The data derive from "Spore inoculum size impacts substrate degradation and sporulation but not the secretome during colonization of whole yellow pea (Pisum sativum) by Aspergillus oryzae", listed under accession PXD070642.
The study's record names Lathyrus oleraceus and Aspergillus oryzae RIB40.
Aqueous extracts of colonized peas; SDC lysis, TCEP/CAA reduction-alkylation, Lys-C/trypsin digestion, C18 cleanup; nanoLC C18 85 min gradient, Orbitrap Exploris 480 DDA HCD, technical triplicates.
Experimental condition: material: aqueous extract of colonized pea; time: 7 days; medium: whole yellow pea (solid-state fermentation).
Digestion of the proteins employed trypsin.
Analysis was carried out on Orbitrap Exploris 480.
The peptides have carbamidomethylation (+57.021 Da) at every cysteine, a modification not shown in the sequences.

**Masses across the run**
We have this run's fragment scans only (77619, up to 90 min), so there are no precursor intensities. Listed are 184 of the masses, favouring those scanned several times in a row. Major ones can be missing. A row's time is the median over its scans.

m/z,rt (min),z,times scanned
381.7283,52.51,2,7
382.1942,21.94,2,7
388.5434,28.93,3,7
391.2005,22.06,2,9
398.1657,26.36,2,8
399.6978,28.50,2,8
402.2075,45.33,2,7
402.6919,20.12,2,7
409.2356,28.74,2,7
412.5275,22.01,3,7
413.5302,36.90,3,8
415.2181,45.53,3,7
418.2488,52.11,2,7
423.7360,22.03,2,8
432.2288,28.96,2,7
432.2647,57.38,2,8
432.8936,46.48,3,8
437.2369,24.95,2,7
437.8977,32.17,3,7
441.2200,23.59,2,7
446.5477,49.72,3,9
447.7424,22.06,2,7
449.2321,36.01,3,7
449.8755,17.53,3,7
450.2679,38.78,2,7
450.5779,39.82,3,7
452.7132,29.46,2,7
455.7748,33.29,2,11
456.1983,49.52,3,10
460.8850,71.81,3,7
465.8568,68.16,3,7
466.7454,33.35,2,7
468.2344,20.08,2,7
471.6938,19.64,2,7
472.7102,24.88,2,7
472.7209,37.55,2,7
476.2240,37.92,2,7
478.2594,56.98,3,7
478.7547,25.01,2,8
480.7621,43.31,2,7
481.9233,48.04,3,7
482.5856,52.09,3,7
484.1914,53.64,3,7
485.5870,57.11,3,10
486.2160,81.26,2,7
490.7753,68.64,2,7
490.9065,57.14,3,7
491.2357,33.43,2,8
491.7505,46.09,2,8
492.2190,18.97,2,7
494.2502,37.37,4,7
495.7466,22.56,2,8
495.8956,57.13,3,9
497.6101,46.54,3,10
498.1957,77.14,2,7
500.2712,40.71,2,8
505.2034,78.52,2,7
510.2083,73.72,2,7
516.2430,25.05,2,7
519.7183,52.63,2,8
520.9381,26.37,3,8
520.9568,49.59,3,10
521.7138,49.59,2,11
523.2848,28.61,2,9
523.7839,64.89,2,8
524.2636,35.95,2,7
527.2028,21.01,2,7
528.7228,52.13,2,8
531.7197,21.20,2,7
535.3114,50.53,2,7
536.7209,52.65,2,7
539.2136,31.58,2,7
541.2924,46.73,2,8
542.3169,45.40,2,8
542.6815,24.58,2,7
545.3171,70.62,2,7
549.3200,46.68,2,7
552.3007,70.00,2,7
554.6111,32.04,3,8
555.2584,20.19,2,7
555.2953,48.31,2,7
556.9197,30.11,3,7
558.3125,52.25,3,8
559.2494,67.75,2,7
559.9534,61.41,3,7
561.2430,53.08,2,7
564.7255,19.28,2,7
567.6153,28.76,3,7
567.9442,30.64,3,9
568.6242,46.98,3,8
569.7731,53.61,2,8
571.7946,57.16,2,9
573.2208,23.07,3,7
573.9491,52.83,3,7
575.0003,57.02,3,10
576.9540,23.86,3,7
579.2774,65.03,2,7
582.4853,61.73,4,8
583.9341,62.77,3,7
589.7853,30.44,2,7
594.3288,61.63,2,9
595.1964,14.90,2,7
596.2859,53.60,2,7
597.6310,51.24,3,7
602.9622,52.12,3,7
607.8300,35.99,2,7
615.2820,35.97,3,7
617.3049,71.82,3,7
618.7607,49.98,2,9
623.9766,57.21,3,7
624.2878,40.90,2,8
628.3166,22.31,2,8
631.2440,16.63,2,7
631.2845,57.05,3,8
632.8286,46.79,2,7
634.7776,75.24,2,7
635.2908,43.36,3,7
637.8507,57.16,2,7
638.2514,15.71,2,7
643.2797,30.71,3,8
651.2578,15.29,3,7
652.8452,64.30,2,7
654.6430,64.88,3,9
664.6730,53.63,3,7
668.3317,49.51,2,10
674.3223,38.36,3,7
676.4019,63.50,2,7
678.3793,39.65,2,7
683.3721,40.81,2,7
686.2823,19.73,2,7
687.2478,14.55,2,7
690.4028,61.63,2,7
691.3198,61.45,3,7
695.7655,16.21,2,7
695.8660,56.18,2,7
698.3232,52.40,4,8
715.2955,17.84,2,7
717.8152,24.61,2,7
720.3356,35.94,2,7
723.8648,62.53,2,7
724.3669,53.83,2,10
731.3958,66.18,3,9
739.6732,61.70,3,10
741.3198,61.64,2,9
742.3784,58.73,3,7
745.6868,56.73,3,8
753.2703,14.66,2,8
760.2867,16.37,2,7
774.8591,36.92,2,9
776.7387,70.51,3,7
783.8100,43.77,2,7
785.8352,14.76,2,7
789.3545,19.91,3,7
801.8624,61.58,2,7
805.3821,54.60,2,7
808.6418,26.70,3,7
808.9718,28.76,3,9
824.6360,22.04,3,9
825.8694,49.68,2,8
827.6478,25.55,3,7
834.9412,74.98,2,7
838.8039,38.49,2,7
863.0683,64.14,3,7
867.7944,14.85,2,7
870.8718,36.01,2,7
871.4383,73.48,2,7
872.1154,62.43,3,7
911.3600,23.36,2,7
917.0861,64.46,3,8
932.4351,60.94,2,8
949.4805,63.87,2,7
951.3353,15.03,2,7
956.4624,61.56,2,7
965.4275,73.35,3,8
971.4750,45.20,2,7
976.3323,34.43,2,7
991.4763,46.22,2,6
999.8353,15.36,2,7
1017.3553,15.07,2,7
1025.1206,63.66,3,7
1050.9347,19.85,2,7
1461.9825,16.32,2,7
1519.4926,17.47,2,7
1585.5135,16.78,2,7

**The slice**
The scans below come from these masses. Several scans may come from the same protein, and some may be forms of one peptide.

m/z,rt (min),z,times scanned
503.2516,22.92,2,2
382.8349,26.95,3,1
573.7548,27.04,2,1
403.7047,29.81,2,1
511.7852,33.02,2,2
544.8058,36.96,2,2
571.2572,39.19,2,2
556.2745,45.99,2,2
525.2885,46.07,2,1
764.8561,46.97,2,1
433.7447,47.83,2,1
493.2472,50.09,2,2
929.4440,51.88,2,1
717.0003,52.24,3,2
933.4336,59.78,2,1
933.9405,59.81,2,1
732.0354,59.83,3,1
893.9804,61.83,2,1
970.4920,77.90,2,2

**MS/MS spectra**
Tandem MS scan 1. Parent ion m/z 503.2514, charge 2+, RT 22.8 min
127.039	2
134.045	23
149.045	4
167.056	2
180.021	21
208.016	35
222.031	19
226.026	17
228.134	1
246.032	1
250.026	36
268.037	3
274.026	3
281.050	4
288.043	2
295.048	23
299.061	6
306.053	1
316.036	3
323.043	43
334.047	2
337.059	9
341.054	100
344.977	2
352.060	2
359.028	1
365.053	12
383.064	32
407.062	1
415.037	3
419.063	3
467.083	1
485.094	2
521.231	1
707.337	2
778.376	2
Explained peaks: 521.231 (y5); 707.337 (y7 +SV); 778.376 (y8 +A); 228.134 (b3 +GGI)
Potential peptides:
  GGIASVDSSGR, 0.90
Protein: DNA, SC103 (AO090103000376, Q2TY64)

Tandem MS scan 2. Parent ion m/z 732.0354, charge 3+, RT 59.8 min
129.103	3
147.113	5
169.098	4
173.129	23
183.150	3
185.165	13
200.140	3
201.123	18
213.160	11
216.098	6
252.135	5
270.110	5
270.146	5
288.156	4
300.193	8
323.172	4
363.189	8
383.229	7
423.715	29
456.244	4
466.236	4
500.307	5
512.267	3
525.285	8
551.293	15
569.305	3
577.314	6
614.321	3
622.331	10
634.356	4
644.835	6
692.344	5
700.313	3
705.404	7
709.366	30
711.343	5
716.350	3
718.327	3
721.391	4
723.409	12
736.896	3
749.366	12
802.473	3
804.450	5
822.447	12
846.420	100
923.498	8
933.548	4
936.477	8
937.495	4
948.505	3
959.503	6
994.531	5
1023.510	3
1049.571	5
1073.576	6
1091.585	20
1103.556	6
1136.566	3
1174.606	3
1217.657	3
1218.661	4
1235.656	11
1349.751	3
Explained peaks: 551.293 (y5); 622.331 (y6 +A); 709.366 (y7 +S); 822.447 (y8 +L); 923.498 (y9 +T); 994.531 (y10 +A); 1091.585 (y11 +P); 201.123 (b2 +TV); 288.156 (b3 +S); 500.307 (b5 +LV); 1073.576 (y11-H2O); 644.835 (y13-H2O 2+); 270.146 (b3-H2O); 383.229 (b4-H2O); 173.129 (a2); 216.098 (internal SAG); 300.193 (internal VSL)
Potential peptides:
  TVSLVEDGSNTPATLSAGTFAR, 0.90
Protein: DNA, SC103 (AO090103000376, Q2TY64)

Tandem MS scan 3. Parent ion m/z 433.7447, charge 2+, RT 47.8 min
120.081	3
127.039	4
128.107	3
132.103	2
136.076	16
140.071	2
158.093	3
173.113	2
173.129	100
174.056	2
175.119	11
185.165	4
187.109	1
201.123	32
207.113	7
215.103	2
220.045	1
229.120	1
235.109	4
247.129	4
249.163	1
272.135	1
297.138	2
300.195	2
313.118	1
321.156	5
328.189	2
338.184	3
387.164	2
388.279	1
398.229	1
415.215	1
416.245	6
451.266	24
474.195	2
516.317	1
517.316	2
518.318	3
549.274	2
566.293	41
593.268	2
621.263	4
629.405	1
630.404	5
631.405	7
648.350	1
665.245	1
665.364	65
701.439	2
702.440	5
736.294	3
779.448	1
Explained peaks: 175.119 (y1 +R); 338.184 (y2 +Y); 451.266 (y3 +I); 566.293 (y4 +D); 665.364 (y5 +V); 201.123 (b2 +SL); 300.195 (b3 +V); 415.215 (b4 +D); 158.093 (y1-NH3); 321.156 (y2-NH3); 549.274 (y4-NH3); 173.129 (a2); 187.109 (internal VD-CO); 215.103 (internal VD); 229.120 (internal DI); 328.189 (internal LVD); 136.076 (imm Y)
Potential peptides:
  SLVDIYR with an M+1 precursor, 0.98
Protein: DNA, SC103 (AO090103000376, Q2TY64)

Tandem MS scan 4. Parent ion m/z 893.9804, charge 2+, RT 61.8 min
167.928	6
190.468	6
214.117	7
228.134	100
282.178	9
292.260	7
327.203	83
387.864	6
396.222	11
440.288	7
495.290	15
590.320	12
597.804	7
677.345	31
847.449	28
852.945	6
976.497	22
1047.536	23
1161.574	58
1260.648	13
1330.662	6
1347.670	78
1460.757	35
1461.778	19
Explained peaks: 590.320 (y5); 677.345 (y6 +S); 847.449 (y8 +GI); 976.497 (y9 +E); 1047.536 (y10 +A); 1161.574 (y11 +N); 1260.648 (y12 +V); 1347.670 (y13 +S); 1460.757 (y14 +I); 228.134 (b2 +LN); 327.203 (b3 +V); 440.288 (b4 +I); 1330.662 (y13-NH3); 214.117 (internal NV)
Potential peptides:
  LNVISVNAEGISSDLQK, 0.99
Protein: DNA, SC103 (AO090103000376, Q2TY64)

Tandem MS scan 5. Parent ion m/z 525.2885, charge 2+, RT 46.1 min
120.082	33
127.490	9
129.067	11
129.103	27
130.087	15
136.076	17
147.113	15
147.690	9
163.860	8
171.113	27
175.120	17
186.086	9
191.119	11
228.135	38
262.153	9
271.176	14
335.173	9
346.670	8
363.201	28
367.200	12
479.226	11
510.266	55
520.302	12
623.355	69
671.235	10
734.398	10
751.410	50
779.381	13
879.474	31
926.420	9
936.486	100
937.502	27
Explained peaks: 175.120 (y1 +R); 262.153 (y2 +S); 363.201 (y3 +T); 510.266 (y4 +F); 623.355 (y5 +L); 751.410 (y6 +Q); 879.474 (y8 +GA); 936.486 (y9 +G); 171.113 (b2 +LG); 228.135 (b3 +G); 367.200 (y6-H2O 2+); 129.067 (internal GA); 186.086 (internal GGA); 120.082 (imm F)
Potential peptides:
  LGGAQLFTSR, 0.99
Protein: DNA, SC103 (AO090103000376, Q2TY64)

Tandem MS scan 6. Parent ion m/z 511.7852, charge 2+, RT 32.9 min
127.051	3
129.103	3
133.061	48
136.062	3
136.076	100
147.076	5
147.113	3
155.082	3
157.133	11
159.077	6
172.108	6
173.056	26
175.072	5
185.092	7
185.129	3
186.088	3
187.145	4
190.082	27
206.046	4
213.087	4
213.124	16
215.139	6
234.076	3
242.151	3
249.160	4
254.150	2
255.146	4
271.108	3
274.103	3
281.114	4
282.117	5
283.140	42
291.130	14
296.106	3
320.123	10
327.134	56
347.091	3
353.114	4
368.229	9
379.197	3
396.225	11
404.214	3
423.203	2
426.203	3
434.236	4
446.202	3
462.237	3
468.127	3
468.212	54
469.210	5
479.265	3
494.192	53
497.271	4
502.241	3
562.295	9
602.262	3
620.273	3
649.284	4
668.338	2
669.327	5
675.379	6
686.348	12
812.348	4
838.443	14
Explained peaks: 434.236 (y4); 562.295 (y5 +Q); 675.379 (y6 +I); 838.443 (y7 +Y); 185.129 (b2 +AI); 157.133 (a2); 136.076 (imm Y)
Potential peptides:
  AIYIQSATR, 0.40
  something unlisted, 0.60
Protein: DNA, SC103 (AO090103000376, Q2TY64), if the peptide is right

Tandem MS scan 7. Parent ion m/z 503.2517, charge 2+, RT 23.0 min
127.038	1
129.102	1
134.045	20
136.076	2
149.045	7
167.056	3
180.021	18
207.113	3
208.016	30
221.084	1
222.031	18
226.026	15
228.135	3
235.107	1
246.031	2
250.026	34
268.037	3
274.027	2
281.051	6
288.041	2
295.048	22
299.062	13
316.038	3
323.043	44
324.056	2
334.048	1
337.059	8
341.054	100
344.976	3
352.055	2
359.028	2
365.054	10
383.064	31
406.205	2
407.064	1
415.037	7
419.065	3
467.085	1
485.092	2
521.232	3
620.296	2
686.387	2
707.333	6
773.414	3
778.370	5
The same precursor as scan 1 and at about the same time. The peaks in common include scan 1's b3, y5, y7 and y8.
Explained peaks: 406.205 (y4); 521.232 (y5 +D); 620.296 (y6 +V); 707.333 (y7 +S); 778.370 (y8 +A); 228.135 (b3 +GGI)
Potential peptides:
  GGIASVDSSGR, 0.90
Protein: DNA, SC103 (AO090103000376, Q2TY64)

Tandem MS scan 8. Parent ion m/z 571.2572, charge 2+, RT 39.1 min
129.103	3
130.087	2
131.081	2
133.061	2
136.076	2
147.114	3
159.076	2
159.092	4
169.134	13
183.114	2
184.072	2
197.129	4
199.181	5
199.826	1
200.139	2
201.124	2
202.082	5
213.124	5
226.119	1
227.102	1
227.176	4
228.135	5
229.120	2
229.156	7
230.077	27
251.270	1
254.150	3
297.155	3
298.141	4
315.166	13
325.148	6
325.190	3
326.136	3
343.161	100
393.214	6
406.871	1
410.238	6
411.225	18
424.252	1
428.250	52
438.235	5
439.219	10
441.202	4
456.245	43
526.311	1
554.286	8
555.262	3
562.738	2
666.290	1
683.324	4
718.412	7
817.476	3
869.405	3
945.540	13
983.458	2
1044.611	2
Explained peaks: 147.114 (y1 +K); 555.262 (y4 +NM[Oxidation]F); 683.324 (y5 +Q); 869.405 (y6 +W); 983.458 (y7 +N); 159.076 (b2 +AS); 129.103 (y1-H2O); 130.087 (y1-NH3); 666.290 (y5-NH3); 131.081 (a2); 159.092 (imm W)
Potential peptides:
  ASNWQNM[Oxidation]FK, 0.85
  something unlisted, 0.15
Protein: DNA, SC103 (AO090103000376, Q2TY64)

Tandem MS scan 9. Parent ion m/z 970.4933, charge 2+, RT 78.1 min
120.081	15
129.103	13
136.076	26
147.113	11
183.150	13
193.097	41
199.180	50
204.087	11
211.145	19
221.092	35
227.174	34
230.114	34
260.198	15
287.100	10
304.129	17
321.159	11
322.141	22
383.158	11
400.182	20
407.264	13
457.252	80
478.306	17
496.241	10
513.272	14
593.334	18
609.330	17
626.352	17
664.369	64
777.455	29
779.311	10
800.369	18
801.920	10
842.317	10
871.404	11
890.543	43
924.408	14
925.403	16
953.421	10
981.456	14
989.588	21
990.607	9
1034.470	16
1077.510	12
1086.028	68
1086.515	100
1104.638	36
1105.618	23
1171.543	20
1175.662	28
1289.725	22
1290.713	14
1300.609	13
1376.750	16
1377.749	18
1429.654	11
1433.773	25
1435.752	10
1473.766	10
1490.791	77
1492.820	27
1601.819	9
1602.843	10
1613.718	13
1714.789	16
Explained peaks: 147.113 (y1 +K); 260.198 (y2 +L); 407.264 (y3 +F); 478.306 (y4 +A); 593.334 (y5 +D); 664.369 (y6 +A); 777.455 (y7 +I); 890.543 (y8 +L); 1104.638 (y10 +DV); 1175.662 (y11 +A); 1289.725 (y12 +N); 1376.750 (y13 +S); 1433.773 (y14 +G); 1490.791 (y15 +G); 221.092 (b2 +GY); 322.141 (b3 +T); 129.103 (y1-H2O); 1473.766 (y15-NH3); 1601.819 (y16-NH3); 304.129 (b3-H2O); 193.097 (a2); 199.180 (internal LI-CO); 227.174 (internal LI); 230.114 (internal TQ); 400.182 (internal NADV); 120.081 (imm F); 136.076 (imm Y); 1377.749 (y13 isotope)
Potential peptides:
  GYTQGGSNADVLIADAFLK, 0.99
Protein: DNA, SC103 (AO090103000376, Q2TY64)

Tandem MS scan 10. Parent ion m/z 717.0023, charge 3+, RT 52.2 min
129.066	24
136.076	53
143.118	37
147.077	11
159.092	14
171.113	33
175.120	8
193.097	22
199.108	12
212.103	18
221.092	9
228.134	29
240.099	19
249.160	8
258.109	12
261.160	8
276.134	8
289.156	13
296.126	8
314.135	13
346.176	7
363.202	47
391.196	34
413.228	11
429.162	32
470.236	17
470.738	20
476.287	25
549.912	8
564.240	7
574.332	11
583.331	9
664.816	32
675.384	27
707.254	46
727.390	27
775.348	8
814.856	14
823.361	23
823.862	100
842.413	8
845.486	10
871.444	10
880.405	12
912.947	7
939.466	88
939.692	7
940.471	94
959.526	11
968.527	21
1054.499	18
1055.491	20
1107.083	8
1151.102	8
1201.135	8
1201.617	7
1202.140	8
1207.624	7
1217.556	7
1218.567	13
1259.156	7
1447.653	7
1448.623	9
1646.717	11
Explained peaks: 175.120 (y1 +R); 413.228 (y3 +HT); 583.331 (y5 +GL); 727.390 (y7 +GS); 842.413 (y8 +D); 939.466 (y9 +P); 470.236 (y9 2+); 1054.499 (y10 +D); 1217.556 (y11 +Y); 823.361 (y15 2+); 171.113 (b2 +GL); 228.134 (b3 +G); 391.196 (b4 +Y); 814.856 (y15-NH3 2+); 143.118 (a2); 363.202 (a4); 296.126 (internal PTD-H2O); 314.135 (internal PTD); 429.162 (internal PTDD); 707.254 (internal PTDDYD); 136.076 (imm Y); 470.738 (y9 2+ isotope); 940.471 (y9 isotope)
Potential peptides:
  GLGYIPTDDYDPDGSGLHTR, 0.99
Protein: DNA, SC103 (AO090103000376, Q2TY64)

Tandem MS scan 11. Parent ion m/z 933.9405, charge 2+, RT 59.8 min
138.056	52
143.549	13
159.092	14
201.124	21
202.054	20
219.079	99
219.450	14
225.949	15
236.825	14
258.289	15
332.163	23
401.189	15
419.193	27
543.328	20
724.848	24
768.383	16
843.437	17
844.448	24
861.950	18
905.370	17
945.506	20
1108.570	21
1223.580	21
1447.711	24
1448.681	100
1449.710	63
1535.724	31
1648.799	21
Explained peaks: 543.328 (y4); 843.437 (y7 +GEN); 1448.681 (y12); 724.848 (y12 2+); 1535.724 (y13 +S); 1648.799 (y14 +I); 219.079 (b2 +AM[Oxidation]); 332.163 (b3 +I); 419.193 (b4 +S); 401.189 (b4-H2O); 905.370 (b8-H2O); 201.124 (internal IS); 159.092 (imm W)
Potential peptides:
  AM[Oxidation]ISPQ[Deamidated]DYTGENPLWK, 0.55
  AM[Oxidation]ISPQDYTGENPLWK with an M+1 precursor, 0.35
  something unlisted, 0.10
Protein: DNA, SC103 (AO090103000376, Q2TY64)

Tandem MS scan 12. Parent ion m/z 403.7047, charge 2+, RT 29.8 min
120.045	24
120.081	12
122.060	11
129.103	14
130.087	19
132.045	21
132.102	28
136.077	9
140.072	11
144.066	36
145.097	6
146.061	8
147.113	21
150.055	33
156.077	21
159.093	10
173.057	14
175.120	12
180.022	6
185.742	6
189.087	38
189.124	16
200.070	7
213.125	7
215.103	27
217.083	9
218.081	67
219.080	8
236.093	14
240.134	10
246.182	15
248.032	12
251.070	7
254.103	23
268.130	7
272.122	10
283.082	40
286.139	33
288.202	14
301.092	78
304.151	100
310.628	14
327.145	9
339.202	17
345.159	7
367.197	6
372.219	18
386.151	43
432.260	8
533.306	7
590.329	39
Explained peaks: 147.113 (y1 +K); 246.182 (y2 +V); 432.260 (y3 +W); 533.306 (y4 +T); 590.329 (y5 +G); 217.083 (b2 +DT); 129.103 (y1-H2O); 130.087 (y1-NH3); 189.087 (a2); 159.093 (imm W)
Potential peptides:
  DTGTWVK, 0.85
  something unlisted, 0.15
Protein: DNA, SC103 (AO090103000376, Q2TY64)

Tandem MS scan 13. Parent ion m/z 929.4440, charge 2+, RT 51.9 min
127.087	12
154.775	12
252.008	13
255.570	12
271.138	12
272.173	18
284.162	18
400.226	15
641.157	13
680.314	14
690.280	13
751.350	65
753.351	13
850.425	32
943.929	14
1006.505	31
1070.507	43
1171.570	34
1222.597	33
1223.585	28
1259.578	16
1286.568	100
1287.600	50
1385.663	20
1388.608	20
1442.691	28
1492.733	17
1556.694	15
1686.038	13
Explained peaks: 272.173 (y2 +PR); 400.226 (y3 +Q); 751.350 (y6 +GFM[Oxidation]); 850.425 (y7 +V); 1070.507 (y9 +GY); 1171.570 (y10 +T); 1286.568 (y11 +D); 1385.663 (y12 +V); 1442.691 (y13 +G); 1556.694 (y14 +N); 1006.505 (y9-CH4SO); 284.162 (b3-H2O); 271.138 (internal NGV)
Potential peptides:
  STINGVDTGYVGFM[Oxidation]QPR, 0.99
Protein: DNA, SC103 (AO090103000376, Q2TY64)

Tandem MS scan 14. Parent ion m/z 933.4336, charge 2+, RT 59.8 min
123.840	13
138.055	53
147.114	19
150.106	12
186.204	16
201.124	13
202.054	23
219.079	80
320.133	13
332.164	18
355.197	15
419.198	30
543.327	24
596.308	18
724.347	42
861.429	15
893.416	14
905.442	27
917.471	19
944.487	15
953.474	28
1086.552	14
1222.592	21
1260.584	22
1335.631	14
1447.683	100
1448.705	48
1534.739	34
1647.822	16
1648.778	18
Explained peaks: 147.114 (y1 +K); 543.327 (y4 +PLW); 944.487 (y8); 1222.592 (y10 +DY); 1447.683 (y12 +PQ); 724.347 (y12 2+); 1534.739 (y13 +S); 1647.822 (y14 +I); 219.079 (b2 +AM[Oxidation]); 332.164 (b3 +I); 419.198 (b4 +S); 355.197 (b4-CH4SO); 201.124 (internal IS)
Potential peptides:
  AM[Oxidation]ISPQDYTGENPLWK, 0.90
Protein: DNA, SC103 (AO090103000376, Q2TY64)

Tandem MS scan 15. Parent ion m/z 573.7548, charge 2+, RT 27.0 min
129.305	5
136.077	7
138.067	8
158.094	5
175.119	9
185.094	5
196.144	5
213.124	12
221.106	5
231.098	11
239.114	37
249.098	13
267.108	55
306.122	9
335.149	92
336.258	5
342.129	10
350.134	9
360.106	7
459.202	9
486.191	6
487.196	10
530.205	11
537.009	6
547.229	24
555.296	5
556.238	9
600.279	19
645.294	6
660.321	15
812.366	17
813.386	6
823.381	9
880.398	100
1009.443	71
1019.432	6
Explained peaks: 175.119 (y1 +R); 335.149 (y2 +C); 547.229 (y4 +PD); 660.321 (y5 +L); 823.381 (y6 +Y); 880.398 (y7 +G); 1009.443 (y8 +E); 267.108 (b2 +HE); 487.196 (b4 +GY); 600.279 (b5 +L); 812.366 (b7 +PD); 158.094 (y1-NH3); 530.205 (y4-NH3); 249.098 (b2-H2O); 306.122 (b3-H2O); 239.114 (a2); 459.202 (a4); 350.134 (internal EGY); 136.077 (imm Y)
Potential peptides:
  HEGYLPDCR, 0.99
Protein: DNA, SC103 (AO090103000376, Q2TY64)

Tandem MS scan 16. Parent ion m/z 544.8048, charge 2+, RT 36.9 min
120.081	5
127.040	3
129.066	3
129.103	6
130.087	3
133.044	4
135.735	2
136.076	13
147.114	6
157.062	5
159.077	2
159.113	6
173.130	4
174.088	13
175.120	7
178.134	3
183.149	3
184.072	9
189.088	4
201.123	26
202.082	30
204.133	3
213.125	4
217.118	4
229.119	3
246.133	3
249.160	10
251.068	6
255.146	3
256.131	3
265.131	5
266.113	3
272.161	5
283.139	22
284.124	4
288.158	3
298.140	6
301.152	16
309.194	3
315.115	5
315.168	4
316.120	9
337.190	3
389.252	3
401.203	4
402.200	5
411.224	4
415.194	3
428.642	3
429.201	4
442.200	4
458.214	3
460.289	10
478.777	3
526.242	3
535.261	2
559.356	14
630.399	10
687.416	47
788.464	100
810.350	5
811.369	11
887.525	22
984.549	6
Explained peaks: 175.120 (y1 +R); 389.252 (y3 +TI); 460.289 (y4 +A); 559.356 (y5 +V); 630.399 (y6 +A); 687.416 (y7 +G); 788.464 (y8 +T); 887.525 (y9 +V); 202.082 (b2 +NS); 301.152 (b3 +V); 402.200 (b4 +T); 478.777 (y10-H2O 2+); 184.072 (b2-H2O); 283.139 (b3-H2O); 284.124 (b3-NH3); 442.200 (b5-NH3); 174.088 (a2); 129.066 (internal GA); 159.077 (internal TG); 173.130 (internal VT-CO); 201.123 (internal VT); 272.161 (internal VAT); 288.158 (internal SVT)
Potential peptides:
  NSVTGAVATIR, 0.99
Protein: DNA, SC103 (AO090103000376, Q2TY64)

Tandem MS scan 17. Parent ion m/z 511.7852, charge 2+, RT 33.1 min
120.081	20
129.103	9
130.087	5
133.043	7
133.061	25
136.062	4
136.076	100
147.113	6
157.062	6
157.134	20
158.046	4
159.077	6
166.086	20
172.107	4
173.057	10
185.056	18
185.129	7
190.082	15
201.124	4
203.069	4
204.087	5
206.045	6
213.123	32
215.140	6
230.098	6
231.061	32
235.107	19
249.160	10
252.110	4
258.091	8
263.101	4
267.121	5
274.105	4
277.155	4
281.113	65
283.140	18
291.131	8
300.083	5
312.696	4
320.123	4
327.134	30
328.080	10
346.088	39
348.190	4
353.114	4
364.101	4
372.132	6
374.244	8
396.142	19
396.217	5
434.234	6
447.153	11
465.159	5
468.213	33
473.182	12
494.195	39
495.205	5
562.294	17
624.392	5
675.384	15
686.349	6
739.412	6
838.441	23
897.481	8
Explained peaks: 434.234 (y4); 562.294 (y5 +Q); 675.384 (y6 +I); 838.441 (y7 +Y); 185.129 (b2 +AI); 348.190 (b3 +Y); 157.134 (a2); 136.076 (imm Y)
Potential peptides:
  AIYIQSATR, 0.65
  something unlisted, 0.35
Protein: DNA, SC103 (AO090103000376, Q2TY64), if the peptide is right

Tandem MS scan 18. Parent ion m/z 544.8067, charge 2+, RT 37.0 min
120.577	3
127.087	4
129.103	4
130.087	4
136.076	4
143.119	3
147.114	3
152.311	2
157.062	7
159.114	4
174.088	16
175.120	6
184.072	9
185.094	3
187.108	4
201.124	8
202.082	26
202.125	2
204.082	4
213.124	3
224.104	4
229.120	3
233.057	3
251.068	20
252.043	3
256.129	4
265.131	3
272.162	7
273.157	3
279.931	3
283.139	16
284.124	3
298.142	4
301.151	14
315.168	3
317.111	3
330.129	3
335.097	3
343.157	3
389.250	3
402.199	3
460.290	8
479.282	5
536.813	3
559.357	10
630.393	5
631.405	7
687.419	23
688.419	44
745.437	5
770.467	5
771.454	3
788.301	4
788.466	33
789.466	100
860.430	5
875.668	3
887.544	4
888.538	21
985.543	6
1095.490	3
Same precursor as scan 16 and at about the same time. The peaks in common include scan 16's b4, y1, y3, y4, y5, y6, y7 and y8.
Explained peaks: 175.120 (y1 +R); 389.250 (y3 +TI); 460.290 (y4 +A); 559.357 (y5 +V); 630.393 (y6 +A); 687.419 (y7 +G); 788.466 (y8 +T); 202.082 (b2 +NS); 301.151 (b3 +V); 402.199 (b4 +T); 184.072 (b2-H2O); 283.139 (b3-H2O); 284.124 (b3-NH3); 174.088 (a2); 273.157 (a3); 272.162 (internal VAT)
Potential peptides:
  NSVTGAVATIR, 0.99
Protein: DNA, SC103 (AO090103000376, Q2TY64)

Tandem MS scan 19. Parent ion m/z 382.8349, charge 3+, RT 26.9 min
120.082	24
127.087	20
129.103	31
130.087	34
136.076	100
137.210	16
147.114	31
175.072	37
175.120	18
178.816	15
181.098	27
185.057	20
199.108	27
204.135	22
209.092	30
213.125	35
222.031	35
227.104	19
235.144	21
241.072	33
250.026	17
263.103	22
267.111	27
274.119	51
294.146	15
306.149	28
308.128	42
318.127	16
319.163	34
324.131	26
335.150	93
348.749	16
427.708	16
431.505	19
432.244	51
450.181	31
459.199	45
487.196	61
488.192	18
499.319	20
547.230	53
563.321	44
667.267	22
The same neutral mass as scan 15, in a different charge state and at about the same time. Shared peaks include that scan's b2, b4, y1, y2 and y4.
Explained peaks: 175.120 (y1 +R); 335.150 (y2 +C); 450.181 (y3 +D); 547.230 (y4 +P); 274.119 (y4 2+); 267.111 (b2 +HE); 324.131 (b3 +G); 487.196 (b4 +Y); 318.127 (y2-NH3); 459.199 (a4); 136.076 (imm Y)
Potential peptides:
  HEGYLPDCR, 0.90
Protein: DNA, SC103 (AO090103000376, Q2TY64)

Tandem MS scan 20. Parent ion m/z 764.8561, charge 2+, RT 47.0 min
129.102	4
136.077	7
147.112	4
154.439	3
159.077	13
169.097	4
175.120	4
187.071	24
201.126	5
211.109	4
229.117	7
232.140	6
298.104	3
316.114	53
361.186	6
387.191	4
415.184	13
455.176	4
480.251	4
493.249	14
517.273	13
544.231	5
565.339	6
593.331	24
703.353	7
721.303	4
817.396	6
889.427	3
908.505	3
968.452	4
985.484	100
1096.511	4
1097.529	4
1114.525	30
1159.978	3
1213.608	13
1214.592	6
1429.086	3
Explained peaks: 175.120 (y1 +R); 232.140 (y2 +G); 361.186 (y3 +E); 517.273 (y5 +GV); 703.353 (y6 +W); 817.396 (y7 +N); 985.484 (y9 +PA); 493.249 (y9 2+); 1114.525 (y10 +E); 1213.608 (y11 +V); 187.071 (b2 +DA); 316.114 (b3 +E); 415.184 (b4 +V); 544.231 (b5 +E); 968.452 (y9-NH3); 1096.511 (y10-H2O); 298.104 (b3-H2O); 159.077 (a2); 387.191 (a4); 169.097 (internal PA); 211.109 (internal EV-H2O); 229.117 (internal EV)
Potential peptides:
  DAEVEPANWGVEGR, 0.99
Protein: DNA, SC103 (AO090103000376, Q2TY64)

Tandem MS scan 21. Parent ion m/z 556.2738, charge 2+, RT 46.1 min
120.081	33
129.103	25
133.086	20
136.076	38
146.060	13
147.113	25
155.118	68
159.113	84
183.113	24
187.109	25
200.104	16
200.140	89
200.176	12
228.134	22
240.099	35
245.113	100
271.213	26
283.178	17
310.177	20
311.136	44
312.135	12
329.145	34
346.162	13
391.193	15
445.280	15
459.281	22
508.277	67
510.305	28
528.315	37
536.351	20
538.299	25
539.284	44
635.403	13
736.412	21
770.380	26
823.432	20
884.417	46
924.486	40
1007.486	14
Explained peaks: 147.113 (y1 +K); 310.177 (y2 +Y); 508.277 (y4 +PT); 770.380 (y6 +FD); 884.417 (y7 +N); 228.134 (b2 +NL); 129.103 (y1-H2O); 200.140 (a2); 120.081 (imm F); 136.076 (imm Y)
Potential peptides:
  NLNFDPTYK, 0.85
  something unlisted, 0.15
Protein: DNA, SC103 (AO090103000376, Q2TY64)

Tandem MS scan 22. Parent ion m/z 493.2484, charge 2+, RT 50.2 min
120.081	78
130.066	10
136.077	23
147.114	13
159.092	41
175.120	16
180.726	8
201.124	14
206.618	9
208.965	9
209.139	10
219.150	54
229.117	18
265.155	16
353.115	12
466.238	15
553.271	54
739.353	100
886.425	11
Explained peaks: 175.120 (y1 +R); 466.238 (y4 +GAY); 553.271 (y5 +S); 739.353 (y6 +W); 886.425 (y7 +F); 219.150 (a2); 120.081 (imm F); 136.077 (imm Y); 159.092 (imm W)
Potential peptides:
  VFWSGAYR, 0.95
Protein: DNA, SC103 (AO090103000376, Q2TY64)

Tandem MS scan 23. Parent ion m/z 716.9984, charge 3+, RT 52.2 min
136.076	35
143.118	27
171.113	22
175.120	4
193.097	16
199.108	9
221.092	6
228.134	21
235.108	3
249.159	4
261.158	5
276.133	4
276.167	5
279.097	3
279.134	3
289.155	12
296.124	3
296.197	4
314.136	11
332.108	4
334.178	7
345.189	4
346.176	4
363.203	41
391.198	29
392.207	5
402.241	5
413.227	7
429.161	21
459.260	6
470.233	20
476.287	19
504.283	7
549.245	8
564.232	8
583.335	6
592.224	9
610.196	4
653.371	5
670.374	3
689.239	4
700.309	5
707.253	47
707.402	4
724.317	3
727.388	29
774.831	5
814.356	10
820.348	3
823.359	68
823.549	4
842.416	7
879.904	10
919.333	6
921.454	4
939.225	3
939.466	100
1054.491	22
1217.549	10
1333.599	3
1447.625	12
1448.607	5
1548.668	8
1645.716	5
The same precursor as scan 10 and at about the same time. The peaks in common include scan 10's y5, y7, y8, y9, y9 2+, y10, y11 and y15 2+.
Explained peaks: 175.120 (y1 +R); 276.167 (y2 +T); 413.227 (y3 +H); 583.335 (y5 +GL); 670.374 (y6 +S); 727.388 (y7 +G); 842.416 (y8 +D); 939.466 (y9 +P); 470.233 (y9 2+); 1054.491 (y10 +D); 1217.549 (y11 +Y); 1447.625 (y13 +DD); 724.317 (y13 2+); 1548.668 (y14 +T); 774.831 (y14 2+); 1645.716 (y15 +P); 823.359 (y15 2+); 879.904 (y16 2+ +I); 171.113 (b2 +GL); 228.134 (b3 +G); 391.198 (b4 +Y); 504.283 (b5 +I); 921.454 (y9-H2O); 814.356 (y15-H2O 2+); 143.118 (a2); 363.203 (a4); 476.287 (a5); 193.097 (internal GY-CO); 199.108 (internal PT); 221.092 (internal GY); 279.097 (internal DY); 296.124 (internal PTD-H2O); 314.136 (internal PTD); 332.108 (internal TDD); 334.178 (internal LGY); 429.161 (internal PTDD); 592.224 (internal PTDDY); 707.253 (internal PTDDYD); 136.076 (imm Y)
Potential peptides:
  GLGYIPTDDYDPDGSGLHTR, 0.99
Protein: DNA, SC103 (AO090103000376, Q2TY64)

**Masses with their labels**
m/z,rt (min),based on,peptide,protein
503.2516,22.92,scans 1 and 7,GGIASVDSSGR,"DNA, SC103 (Q2TY64)"
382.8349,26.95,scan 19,HEGYLPDCR,"DNA, SC103 (Q2TY64)"
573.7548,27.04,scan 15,HEGYLPDCR,"DNA, SC103 (Q2TY64)"
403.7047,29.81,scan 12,DTGTWVK,"DNA, SC103 (Q2TY64)"
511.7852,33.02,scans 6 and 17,AIYIQSATR (uncertain),"DNA, SC103 (Q2TY64), if the peptide is right"
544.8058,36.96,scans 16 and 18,NSVTGAVATIR,"DNA, SC103 (Q2TY64)"
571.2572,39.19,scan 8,ASNWQNM[Oxidation]FK,"DNA, SC103 (Q2TY64)"
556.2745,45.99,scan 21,NLNFDPTYK,"DNA, SC103 (Q2TY64)"
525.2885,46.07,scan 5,LGGAQLFTSR,"DNA, SC103 (Q2TY64)"
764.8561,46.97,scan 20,DAEVEPANWGVEGR,"DNA, SC103 (Q2TY64)"
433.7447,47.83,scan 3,SLVDIYR with an M+1 precursor,"DNA, SC103 (Q2TY64)"
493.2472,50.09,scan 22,VFWSGAYR,"DNA, SC103 (Q2TY64)"
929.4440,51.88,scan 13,STINGVDTGYVGFM[Oxidation]QPR,"DNA, SC103 (Q2TY64)"
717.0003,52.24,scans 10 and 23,GLGYIPTDDYDPDGSGLHTR,"DNA, SC103 (Q2TY64)"
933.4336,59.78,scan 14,AM[Oxidation]ISPQDYTGENPLWK,"DNA, SC103 (Q2TY64)"
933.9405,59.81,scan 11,AM[Oxidation]ISPQ[Deamidated]DYTGENPLWK (uncertain),"DNA, SC103 (Q2TY64)"
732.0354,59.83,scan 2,TVSLVEDGSNTPATLSAGTFAR,"DNA, SC103 (Q2TY64)"
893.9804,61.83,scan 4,LNVISVNAEGISSDLQK,"DNA, SC103 (Q2TY64)"
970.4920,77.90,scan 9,GYTQGGSNADVLIADAFLK,"DNA, SC103 (Q2TY64)"

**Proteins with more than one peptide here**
- Scans 1, 2, 3, 4, 5, 7, 8, 9, 10, 11, 12, 13, 14, 15, 16, 18, 19, 20, 21, 22 and 23: 16 peptides of DNA, SC103 (AO090103000376, Q2TY64). These scans cover residues 186-196, 227-233, 242-263, 314-354, 366-381, 387-405, 422-435, 443-462, 497-505, 510-526, 581-590 and 685-704 of its 759 residues. Scans 6 and 17 may belong here too.